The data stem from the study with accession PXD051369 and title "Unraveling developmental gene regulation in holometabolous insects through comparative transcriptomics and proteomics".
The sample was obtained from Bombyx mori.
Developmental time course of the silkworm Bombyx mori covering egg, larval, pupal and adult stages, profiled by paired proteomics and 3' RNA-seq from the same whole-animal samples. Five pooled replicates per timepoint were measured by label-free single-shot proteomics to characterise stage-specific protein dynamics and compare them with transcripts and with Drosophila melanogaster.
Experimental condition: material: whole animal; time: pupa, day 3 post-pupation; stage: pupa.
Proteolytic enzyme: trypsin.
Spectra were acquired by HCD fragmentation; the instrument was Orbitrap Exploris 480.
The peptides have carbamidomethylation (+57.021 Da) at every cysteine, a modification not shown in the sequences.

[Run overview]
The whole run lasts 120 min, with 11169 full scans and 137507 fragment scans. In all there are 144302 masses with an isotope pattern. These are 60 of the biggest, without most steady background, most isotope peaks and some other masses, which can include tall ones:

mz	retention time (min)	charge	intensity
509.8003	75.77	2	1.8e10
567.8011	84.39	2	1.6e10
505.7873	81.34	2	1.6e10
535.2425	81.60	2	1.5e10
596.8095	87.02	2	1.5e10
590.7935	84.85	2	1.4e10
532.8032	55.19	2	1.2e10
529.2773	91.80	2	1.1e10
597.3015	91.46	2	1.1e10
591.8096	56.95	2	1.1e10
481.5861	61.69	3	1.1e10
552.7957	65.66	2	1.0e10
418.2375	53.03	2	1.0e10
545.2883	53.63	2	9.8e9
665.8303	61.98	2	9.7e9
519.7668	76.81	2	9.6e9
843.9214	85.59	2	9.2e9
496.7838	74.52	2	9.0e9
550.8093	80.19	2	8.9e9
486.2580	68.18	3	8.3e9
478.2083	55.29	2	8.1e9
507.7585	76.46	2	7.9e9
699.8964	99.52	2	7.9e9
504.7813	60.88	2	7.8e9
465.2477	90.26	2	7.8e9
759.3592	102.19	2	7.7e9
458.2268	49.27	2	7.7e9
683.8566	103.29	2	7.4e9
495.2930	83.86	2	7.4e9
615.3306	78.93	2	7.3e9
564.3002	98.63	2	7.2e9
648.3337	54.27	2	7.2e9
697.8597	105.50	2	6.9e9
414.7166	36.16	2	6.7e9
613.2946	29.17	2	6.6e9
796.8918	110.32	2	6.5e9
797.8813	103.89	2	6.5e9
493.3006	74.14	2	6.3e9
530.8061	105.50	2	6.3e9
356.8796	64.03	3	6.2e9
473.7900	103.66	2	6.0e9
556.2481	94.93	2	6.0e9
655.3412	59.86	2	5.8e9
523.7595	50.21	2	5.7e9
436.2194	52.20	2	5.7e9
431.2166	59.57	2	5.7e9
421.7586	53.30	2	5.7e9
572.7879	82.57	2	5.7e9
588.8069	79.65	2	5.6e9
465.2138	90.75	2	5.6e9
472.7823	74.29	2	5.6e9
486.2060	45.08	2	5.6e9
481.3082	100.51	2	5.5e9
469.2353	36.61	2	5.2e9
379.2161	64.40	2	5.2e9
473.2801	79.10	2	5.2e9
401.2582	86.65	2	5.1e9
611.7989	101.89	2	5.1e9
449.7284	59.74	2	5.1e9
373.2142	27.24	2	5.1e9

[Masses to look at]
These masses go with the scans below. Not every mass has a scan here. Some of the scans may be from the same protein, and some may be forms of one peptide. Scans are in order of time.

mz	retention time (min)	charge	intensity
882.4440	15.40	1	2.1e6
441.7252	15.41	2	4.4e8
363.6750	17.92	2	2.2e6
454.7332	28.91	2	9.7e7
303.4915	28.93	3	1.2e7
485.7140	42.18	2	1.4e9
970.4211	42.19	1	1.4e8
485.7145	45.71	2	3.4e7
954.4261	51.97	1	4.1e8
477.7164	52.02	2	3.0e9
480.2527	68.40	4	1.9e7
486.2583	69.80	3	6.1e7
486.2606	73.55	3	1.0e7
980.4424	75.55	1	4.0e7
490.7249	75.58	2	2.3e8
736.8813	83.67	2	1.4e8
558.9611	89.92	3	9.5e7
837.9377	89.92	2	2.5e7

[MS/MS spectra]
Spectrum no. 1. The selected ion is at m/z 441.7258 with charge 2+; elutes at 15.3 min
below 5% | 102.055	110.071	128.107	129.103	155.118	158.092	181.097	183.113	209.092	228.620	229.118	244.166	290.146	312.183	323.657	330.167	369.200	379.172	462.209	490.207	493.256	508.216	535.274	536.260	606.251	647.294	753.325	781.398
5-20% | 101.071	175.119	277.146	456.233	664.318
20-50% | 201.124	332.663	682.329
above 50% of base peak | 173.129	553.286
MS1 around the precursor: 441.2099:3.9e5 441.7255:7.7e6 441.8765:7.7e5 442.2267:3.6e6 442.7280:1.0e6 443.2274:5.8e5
Assigned peaks: y1 +R 175.119; y2 +H 312.183; y3 +G 369.200; y4 +S 456.233; y4^2 228.620; y5 +P 553.286; y5^2 277.146; y6 +E 682.329; y7 +V 781.398; b2 +TV 201.124; b3 +E 330.167; y1-NH3 158.092; y5-H2O 535.274; y5-NH3 536.260; y6-H2O 664.318; y6-H2O^2 332.663; b2-H2O 183.113; a2 173.129; internal VE 229.118; internal PSGH 379.172; imm E 102.055; imm H 110.071
Possible sequences:
  TVEPSGHR [0.99]

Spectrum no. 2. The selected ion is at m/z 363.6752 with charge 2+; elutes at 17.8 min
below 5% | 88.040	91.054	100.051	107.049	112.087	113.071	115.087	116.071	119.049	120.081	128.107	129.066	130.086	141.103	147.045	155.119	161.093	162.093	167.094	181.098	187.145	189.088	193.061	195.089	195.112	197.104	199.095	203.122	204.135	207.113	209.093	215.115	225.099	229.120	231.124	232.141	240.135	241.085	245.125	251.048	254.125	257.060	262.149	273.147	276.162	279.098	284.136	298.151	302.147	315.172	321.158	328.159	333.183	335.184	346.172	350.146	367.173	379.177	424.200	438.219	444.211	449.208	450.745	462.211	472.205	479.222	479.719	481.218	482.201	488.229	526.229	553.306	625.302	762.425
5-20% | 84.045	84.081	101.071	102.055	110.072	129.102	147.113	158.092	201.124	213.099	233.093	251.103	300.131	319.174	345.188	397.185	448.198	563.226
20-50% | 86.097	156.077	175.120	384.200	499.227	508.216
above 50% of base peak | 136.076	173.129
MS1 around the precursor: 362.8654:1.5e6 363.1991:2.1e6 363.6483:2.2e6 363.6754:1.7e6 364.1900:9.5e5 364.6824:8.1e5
Against scan 1, this peptide measures about 156.10 Da lighter. Shared peaks include that scan's b2. Moved by the same mass, divided by the ion's charge: that scan's y2 to 156.077 (y1 here), y3 to 213.099 (y2 here), y4 to 300.131 (y3 here), y5 to 397.185 (y4 here), y5^2 to 199.095 (y4^2 here).
Assigned peaks: y1 +H 156.077; y2 +G 213.099; y3 +S 300.131; y4 +P 397.185; y4^2 199.095; y5 +E 526.229; y6 +V 625.302; b2 +TV 201.124; y2-H2O 195.089; y4-H2O 379.177; y5-H2O 508.216; a2 173.129; imm E-H2O 84.045; imm E 102.055; imm H 110.072
Possible sequences:
  TVEPSGH [0.99]

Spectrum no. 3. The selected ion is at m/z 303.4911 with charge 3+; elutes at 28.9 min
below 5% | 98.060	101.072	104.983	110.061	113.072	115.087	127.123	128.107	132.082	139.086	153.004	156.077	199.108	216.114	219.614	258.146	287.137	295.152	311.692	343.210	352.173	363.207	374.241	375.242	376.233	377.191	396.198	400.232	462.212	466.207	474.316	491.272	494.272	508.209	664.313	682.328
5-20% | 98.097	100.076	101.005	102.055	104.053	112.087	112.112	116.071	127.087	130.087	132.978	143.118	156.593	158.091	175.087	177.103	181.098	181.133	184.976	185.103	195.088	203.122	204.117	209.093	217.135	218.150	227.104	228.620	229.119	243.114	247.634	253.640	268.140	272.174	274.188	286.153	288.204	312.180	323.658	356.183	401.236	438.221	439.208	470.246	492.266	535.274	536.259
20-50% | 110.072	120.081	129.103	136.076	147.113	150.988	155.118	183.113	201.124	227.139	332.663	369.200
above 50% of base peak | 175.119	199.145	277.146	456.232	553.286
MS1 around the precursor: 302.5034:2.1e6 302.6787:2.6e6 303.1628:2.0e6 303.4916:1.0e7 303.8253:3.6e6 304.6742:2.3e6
Relative to scan 1, this peptide measures about 26.01 Da heavier. The peaks in common include that scan's y1, y2, y3, y4, y4^2, y5, y5^2 and y6. Shifted by that mass: that scan's b2 to 227.139, b3 to 356.183.
Assigned peaks: y1 +R 175.119; y2 +H 312.180; y2^2 156.593; y3 +G 369.200; y3^2 185.103; y4 +S 456.232; y4^2 228.620; y5 +P 553.286; y5^2 277.146; y6 +E 682.328; b2 +(+26)-TV 227.139; b3 +E 356.183; y1-NH3 158.091; y2-NH3 295.152; y3-NH3 352.173; y4-H2O 438.221; y4-NH3 439.208; y4-H2O^2 219.614; y5-H2O 535.274; y5-NH3 536.259; y5-H2O^2 268.140; y6-H2O 664.313; y6-H2O^2 332.663; a1 100.076; a2 199.145; internal GH 195.088; internal EP-CO 199.108; internal VE-CO 201.124; internal EP-H2O 209.093; internal EP 227.104; internal VE 229.119; imm E 102.055; imm H 110.072; imm R-NH3 112.087
Possible sequences:
  (+26)-TVEPSGHR [0.85]

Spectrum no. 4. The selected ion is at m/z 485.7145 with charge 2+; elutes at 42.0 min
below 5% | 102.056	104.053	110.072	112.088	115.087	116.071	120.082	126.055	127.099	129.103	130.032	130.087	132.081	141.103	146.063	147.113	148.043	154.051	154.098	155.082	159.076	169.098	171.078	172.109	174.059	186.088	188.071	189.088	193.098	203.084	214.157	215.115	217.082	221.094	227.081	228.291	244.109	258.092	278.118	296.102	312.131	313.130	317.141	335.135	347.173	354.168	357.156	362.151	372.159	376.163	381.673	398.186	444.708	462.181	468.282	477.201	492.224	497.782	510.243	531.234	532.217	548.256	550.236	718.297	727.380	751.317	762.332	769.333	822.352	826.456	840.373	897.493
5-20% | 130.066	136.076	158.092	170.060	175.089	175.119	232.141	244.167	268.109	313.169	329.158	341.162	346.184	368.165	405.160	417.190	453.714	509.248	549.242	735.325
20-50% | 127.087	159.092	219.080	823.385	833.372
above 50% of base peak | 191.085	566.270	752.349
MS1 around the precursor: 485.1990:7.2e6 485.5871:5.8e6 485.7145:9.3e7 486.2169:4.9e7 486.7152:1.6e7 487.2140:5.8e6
Assigned peaks: y1 +R 175.119; y2 +G 232.141; y3 +N 346.184; y4 +Y 509.248; y5 +G 566.270; y6 +W 752.349; y7 +A 823.385; b2 +M(ox)A 219.080; b3 +W 405.160; b4 +G 462.181; y1-NH3 158.092; y2-NH3 215.115; y3-NH3 329.158; y4-NH3 492.224; y5-NH3 549.242; y6-NH3 735.325; y6-NH3^2 368.165; b2-CH4SO 155.082; b3-CH4SO 341.162; b4-CH4SO 398.186; a2 191.085; prec-CH4SO^2 453.714; prec-NH3^2 477.201; internal GY-CO 193.098; internal GY 221.094; internal WG 244.109; internal GYN 335.135; imm M 104.053; imm R-NH3 112.088; imm Y 136.076; imm W 159.092
Possible sequences:
  M(ox)AWGYNGR [0.98]

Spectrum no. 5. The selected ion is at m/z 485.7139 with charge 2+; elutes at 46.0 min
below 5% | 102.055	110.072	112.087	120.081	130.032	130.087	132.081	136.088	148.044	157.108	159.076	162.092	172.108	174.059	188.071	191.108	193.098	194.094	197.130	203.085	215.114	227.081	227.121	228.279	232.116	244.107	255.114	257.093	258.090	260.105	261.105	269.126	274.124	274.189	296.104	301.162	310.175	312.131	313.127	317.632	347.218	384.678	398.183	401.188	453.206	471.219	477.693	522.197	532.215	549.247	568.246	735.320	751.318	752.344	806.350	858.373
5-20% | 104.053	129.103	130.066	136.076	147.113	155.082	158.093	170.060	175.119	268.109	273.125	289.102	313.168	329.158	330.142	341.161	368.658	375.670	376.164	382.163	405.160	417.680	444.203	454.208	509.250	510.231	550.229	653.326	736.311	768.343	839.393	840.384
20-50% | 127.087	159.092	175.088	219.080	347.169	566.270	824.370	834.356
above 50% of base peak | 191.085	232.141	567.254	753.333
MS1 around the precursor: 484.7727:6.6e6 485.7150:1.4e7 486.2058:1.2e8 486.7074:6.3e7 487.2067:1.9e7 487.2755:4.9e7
Assigned peaks: y1 +R 175.119; y2 +G 232.141; y4 +YN 509.250; y5 +G 566.270; y6 +W 752.344; y7 +S 839.393; b2 +MS 219.080; b3 +W 405.160; y1-H2O 157.108; y1-NH3 158.093; y2-NH3 215.114; y3-NH3 329.158; y5-NH3 549.247; y6-NH3 735.320; a2 191.085; imm M 104.053; imm R-NH3 112.087; imm Y 136.076; imm W 159.092
Possible sequences:
  MSWGYNGR [0.50]
  M(ox)AWGYNGR [0.20]
  MAW(ox)GYNGR [0.10]

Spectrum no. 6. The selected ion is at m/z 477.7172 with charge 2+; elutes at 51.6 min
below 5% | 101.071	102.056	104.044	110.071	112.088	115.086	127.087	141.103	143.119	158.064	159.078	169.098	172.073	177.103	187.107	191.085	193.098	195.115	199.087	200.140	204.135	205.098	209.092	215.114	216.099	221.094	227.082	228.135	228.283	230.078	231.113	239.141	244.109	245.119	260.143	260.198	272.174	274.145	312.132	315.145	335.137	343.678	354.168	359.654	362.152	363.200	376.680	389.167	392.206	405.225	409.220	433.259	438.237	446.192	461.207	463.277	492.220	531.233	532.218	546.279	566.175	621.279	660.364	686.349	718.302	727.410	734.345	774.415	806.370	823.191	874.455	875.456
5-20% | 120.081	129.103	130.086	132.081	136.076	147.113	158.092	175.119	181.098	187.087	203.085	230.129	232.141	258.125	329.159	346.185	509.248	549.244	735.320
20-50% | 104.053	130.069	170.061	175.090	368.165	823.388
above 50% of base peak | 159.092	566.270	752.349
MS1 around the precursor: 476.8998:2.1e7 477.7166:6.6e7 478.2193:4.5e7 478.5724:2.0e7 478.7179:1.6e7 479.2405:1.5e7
Against scan 4, the neutral mass is about 15.99 Da lighter. The peaks in common include that scan's y1, y2, y3, y4, y5, y6 and y7. Moved by the same mass: that scan's b2 to 203.085, b3 to 389.167, b4 to 446.192.
Assigned peaks: y1 +R 175.119; y2 +G 232.141; y3 +N 346.185; y4 +Y 509.248; y5 +G 566.270; y6 +W 752.349; y6^2 376.680; y7 +A 823.388; b2 +MA 203.085; b3 +W 389.167; b4 +G 446.192; y1-NH3 158.092; y2-NH3 215.114; y3-NH3 329.159; y4-NH3 492.220; y5-NH3 549.244; y6-NH3 735.320; y6-NH3^2 368.165; a2 175.090; internal NG 172.073; internal GY-CO 193.098; internal GY 221.094; internal AW-CO 230.129; internal WG 244.109; internal AW 258.125; internal AWG 315.145; internal GYN 335.137; imm M 104.053; imm R-NH3 112.088; imm Y 136.076; imm W 159.092
Possible sequences:
  MAWGYNGR [0.99]

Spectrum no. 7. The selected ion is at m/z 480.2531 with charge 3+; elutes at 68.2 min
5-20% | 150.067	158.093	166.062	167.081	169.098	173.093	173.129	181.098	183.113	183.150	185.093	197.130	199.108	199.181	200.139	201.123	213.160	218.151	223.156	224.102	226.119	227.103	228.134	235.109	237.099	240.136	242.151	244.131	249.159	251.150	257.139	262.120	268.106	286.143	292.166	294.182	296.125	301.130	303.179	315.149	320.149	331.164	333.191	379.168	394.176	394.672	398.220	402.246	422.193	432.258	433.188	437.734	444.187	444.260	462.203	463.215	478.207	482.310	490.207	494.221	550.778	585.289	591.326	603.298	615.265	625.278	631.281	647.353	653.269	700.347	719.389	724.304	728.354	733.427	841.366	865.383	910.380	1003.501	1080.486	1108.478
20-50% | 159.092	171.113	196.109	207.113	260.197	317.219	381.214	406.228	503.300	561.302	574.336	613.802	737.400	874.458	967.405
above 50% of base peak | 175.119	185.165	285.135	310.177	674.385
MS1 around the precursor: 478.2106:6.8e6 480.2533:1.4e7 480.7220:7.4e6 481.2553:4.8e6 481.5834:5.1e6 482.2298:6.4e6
Assigned peaks: y2 +IK 260.197; y3 +G 317.219; y4 +W 503.300; y5 +A 574.336; y6 +Y 737.400; y7 +H 874.458; y7^2 437.734; y8 +E 1003.501; y9^2 +P 550.778; y10^2 +S(-h2o) 585.289; y11^2 +G 613.802; b2 +VI 213.160; a2 185.165; internal GS(-h2o)P 224.102; internal IGS(-h2o) 240.136; internal S(-h2o)PE 296.125; internal YAWG 478.207; imm W 159.092
Possible sequences:
  VIGS(-h2o)PEHYAWGIK [0.90]

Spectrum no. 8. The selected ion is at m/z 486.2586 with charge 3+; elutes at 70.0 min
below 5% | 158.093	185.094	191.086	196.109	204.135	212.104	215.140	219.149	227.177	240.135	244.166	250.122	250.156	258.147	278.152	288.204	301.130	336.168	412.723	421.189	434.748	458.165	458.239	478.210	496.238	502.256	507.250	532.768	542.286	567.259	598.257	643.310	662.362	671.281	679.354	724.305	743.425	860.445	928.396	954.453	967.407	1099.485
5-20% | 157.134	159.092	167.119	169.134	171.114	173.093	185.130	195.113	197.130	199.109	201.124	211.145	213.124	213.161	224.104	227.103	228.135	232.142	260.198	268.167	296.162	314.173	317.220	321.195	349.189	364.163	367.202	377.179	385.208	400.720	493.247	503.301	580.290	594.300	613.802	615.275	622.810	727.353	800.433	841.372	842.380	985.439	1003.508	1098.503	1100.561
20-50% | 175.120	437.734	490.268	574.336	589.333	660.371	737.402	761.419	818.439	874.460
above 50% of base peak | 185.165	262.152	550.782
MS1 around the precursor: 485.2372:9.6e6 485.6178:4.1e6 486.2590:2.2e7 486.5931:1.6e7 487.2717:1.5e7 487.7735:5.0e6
Relative to scan 7, this peptide measures about 18.02 Da heavier. The peaks in common include scan 7's y3, y4, y5, y6, y7, y7^2, y8 and y9^2. Shifted by that mass, divided by the ion's charge: scan 7's y10^2 to 594.300, y11^2 to 622.810.
Assigned peaks: y2 +IK 260.198; y3 +G 317.220; y4 +W 503.301; y5 +A 574.336; y6 +Y 737.402; y7 +H 874.460; y7^2 437.734; y8 +E 1003.508; y8^2 502.256; y9 +P 1100.561; y9^2 550.782; y10^2 +S 594.300; y11^2 +G 622.810; y12^2 +I 679.354; b2 +VI 213.161; y8-H2O^2 493.247; y11-H2O^2 613.802; a2 185.165; internal IGS-H2O 240.135; internal IGS 258.147; internal PEH 364.163; internal YAW 421.189; internal YAWG 478.210; imm W 159.092
Possible sequences:
  VIGSPEHYAWGIK [0.99]

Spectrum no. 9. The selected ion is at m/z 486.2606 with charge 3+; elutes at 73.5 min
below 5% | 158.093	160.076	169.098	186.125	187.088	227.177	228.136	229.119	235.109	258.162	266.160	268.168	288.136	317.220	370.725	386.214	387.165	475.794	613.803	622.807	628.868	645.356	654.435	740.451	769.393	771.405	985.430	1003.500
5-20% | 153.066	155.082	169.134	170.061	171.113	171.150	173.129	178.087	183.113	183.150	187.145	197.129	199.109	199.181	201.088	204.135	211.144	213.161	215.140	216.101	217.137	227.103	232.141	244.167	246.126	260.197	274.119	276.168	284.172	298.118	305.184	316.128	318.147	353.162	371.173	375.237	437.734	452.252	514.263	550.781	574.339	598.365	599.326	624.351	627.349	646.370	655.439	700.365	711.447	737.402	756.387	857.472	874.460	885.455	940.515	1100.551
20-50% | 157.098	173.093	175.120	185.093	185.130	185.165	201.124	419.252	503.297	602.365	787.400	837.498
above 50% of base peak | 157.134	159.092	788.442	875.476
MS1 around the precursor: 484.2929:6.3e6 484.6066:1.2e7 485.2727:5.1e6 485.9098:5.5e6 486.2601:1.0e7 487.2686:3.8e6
The same precursor as scan 8, but 4 min later. The peaks in common include scan 8's y5, y6, y7, y7^2, y8, y9, y9^2 and y11^2.
Assigned peaks: y2 +IK 260.197; y3 +G 317.220; y4 +W 503.297; y5 +A 574.339; y6 +Y 737.402; y7 +H 874.460; y7^2 437.734; y8 +E 1003.500; y9 +P 1100.551; y9^2 550.781; y11^2 +GS 622.807; b2 +VI 213.161; y11-H2O^2 613.803; a2 185.165; imm W 159.092
Possible sequences:
  VIGSPEHYAWGIK [0.99]

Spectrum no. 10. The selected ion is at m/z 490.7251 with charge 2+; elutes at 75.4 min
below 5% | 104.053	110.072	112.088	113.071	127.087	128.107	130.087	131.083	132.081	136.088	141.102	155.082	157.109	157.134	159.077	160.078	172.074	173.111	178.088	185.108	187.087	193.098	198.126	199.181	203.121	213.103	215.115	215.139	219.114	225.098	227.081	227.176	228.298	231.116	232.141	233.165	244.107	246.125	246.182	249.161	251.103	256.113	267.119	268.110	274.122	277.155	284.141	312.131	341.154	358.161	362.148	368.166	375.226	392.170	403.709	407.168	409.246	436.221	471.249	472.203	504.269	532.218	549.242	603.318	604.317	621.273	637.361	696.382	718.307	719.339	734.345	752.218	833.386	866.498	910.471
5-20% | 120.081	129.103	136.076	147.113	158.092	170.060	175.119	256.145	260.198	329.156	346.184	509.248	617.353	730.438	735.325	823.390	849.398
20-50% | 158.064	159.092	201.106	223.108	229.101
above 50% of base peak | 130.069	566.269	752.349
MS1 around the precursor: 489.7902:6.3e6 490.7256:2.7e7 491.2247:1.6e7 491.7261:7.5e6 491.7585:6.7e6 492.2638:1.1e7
Compared with scan 6, the neutral mass is about 26.02 Da heavier. The peaks in common include scan 6's y1, y2, y3, y4, y5, y6 and y7. Shifted by that mass: that scan's b2 to 229.101, b4 to 472.203.
Assigned peaks: y1 +R 175.119; y2 +G 232.141; y3 +N 346.184; y4 +Y 509.248; y5 +G 566.269; y6 +W 752.349; y7 +A 823.390; b1 +(+26)-M 158.064; b2 +A 229.101; b4 +WG 472.203; y1-H2O 157.109; y1-NH3 158.092; y2-NH3 215.115; y3-NH3 329.156; y5-NH3 549.242; y6-NH3 735.325; y6-NH3^2 368.166; a1 130.069; a2 201.106; internal NG 172.074; internal WG 244.107; imm M 104.053; imm R-NH3 112.088; imm Y 136.076; imm W 159.092
Possible sequences:
  (+26)-MAWGYNGR [0.90]

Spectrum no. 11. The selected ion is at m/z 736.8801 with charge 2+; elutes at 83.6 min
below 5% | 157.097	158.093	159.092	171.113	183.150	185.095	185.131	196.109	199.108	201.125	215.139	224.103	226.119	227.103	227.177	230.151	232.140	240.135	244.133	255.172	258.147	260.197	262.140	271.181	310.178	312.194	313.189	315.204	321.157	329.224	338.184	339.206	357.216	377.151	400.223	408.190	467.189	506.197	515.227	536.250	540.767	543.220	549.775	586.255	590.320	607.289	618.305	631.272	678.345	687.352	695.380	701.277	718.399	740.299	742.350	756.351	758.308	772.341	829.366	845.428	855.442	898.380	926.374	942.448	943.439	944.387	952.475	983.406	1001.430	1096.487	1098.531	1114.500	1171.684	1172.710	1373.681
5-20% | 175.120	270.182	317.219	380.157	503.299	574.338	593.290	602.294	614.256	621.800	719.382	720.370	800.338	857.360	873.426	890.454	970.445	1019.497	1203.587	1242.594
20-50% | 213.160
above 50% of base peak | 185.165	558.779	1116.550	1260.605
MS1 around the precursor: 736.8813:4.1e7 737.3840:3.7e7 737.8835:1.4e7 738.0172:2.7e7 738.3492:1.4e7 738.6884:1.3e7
Relative to scan 9, the neutral mass is about 15.99 Da heavier. Recurring here: scan 9's b2, y2, y3, y4 and y5. Shifted by that mass, divided by the ion's charge: scan 9's y7 to 890.454, y8 to 1019.497, y9 to 1116.550, y9^2 to 558.779.
Assigned peaks: y2 +IK 260.197; y3 +G 317.219; y4 +W 503.299; y5 +A 574.338; y7 +H(ox)Y 890.454; y8 +E 1019.497; y9 +P 1116.550; y9^2 558.779; y10 +S 1203.587; y10^2 602.294; y11 +G 1260.605; y12 +I 1373.681; y12^2 687.352; b2 +VI 213.160; b3 +G 270.182; b4 +S 357.216; b11^2 607.289; y6-NH3 720.370; y7-NH3 873.426; y9-H2O 1098.531; y9-H2O^2 549.775; y10-H2O^2 593.290; y11-H2O 1242.594; y11-H2O^2 621.800; y12-H2O^2 678.345; b4-H2O 339.206; a2 185.165; internal IG 171.113; internal PE-CO 199.108; internal PE 227.103; internal IGS-H2O 240.135; internal IGS 258.147; internal PEH(ox) 380.157; internal SPEH(ox) 467.189; internal PEH(ox)Y 543.220; internal PEH(ox)YA 614.256; internal PEH(ox)YAW 800.338; imm W 159.092
Possible sequences:
  VIGSPEH(ox)YAWGIK [0.60]

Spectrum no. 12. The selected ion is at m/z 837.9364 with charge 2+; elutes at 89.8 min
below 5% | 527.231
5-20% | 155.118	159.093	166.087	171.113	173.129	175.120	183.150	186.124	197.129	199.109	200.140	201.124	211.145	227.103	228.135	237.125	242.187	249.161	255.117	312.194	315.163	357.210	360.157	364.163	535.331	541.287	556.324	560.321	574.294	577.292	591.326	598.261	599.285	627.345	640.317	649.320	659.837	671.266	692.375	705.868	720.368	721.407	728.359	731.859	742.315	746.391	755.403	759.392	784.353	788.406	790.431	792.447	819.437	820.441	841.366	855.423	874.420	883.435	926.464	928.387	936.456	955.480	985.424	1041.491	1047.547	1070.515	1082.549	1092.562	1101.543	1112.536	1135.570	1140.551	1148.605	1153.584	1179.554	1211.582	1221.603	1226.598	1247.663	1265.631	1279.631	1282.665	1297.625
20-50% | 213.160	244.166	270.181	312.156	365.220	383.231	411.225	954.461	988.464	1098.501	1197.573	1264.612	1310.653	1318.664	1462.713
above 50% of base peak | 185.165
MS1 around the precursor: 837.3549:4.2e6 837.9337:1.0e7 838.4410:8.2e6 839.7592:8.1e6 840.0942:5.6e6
Compared with scan 9, this peptide measures about 218.10 Da heavier. Shared peaks include that scan's b2. Shifted by that mass: scan 9's y3 to 535.331 (y5 here), y4 to 721.407 (y6 here), y5 to 792.447 (y7 here), y7 to 1092.562 (y9 here), y8 to 1221.603 (y10 here).
Assigned peaks: y1 +F 166.087; y2 +A 237.125; y3 +K 365.220; y5 +GI 535.331; y6 +W 721.407; y7 +A 792.447; y9 +HY 1092.562; y10 +E 1221.603; y11 +P 1318.664; y11^2 659.837; y13 +GS 1462.713; y13^2 731.859; y14^2 +I 788.406; b2 +VI 213.160; b3 +G 270.181; b4 +S 357.210; b7 +PEH 720.368; b8 +Y 883.435; b9 +A 954.461; b10 +W 1140.551; b11 +G 1197.573; b11^2 599.285; b12 +I 1310.653; b14^2 +KA 755.403; b9-H2O 936.456; b11-H2O 1179.554; b14-H2O^2 746.391; a2 185.165; a3 242.187; a7 692.375; a12 1282.665; internal IG 171.113; internal PE-CO 199.109; internal KA 200.140; internal PE 227.103; internal PEH 364.163; internal PEHYA 598.261; imm W 159.093
Possible sequences:
  VIGSPEHYAWGIKAF [0.99]

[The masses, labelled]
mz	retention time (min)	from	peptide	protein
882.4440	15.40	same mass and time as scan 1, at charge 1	TVEPSGHR	LP3 (or a close relative)
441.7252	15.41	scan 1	TVEPSGHR	LP3 (or a close relative)
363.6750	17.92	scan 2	TVEPSGH	LP3 (or a close relative)
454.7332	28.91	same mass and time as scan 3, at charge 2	(+26)-TVEPSGHR	LP3 (or a close relative)
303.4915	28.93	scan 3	(+26)-TVEPSGHR	LP3 (or a close relative)
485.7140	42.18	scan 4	M(ox)AWGYNGR	LP3 (or a close relative)
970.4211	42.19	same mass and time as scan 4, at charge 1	M(ox)AWGYNGR	LP3 (or a close relative)
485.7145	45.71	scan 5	MSWGYNGR (uncertain)	a variant or close relative of LP3, if the peptide is right
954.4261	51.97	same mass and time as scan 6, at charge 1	MAWGYNGR	LP3 (or a close relative)
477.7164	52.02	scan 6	MAWGYNGR	LP3 (or a close relative)
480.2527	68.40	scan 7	VIGS(-h2o)PEHYAWGIK	LP3 (or a close relative)
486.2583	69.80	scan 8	VIGSPEHYAWGIK	LP3 (or a close relative)
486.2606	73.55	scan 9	VIGSPEHYAWGIK	LP3 (or a close relative)
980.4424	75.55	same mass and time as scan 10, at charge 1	(+26)-MAWGYNGR	LP3 (or a close relative)
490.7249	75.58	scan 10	(+26)-MAWGYNGR	LP3 (or a close relative)
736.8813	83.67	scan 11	VIGSPEH(ox)YAWGIK (uncertain)	LP3 (or a close relative), if the peptide is right
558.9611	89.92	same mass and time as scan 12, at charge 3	VIGSPEHYAWGIKAF	LP3 (or a close relative)
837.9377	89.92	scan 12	VIGSPEHYAWGIKAF	LP3 (or a close relative)

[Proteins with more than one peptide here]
- Scans 1, 2, 3, 4, 6, 7, 8, 9, 10 and 12: 5 peptides of Low molecular mass lipoprotein 3 (LP3, Q00802). These scans cover residues 226-256 of its 256 residues. Each could also come from a close relative. Scans 5 and 11 may belong here too.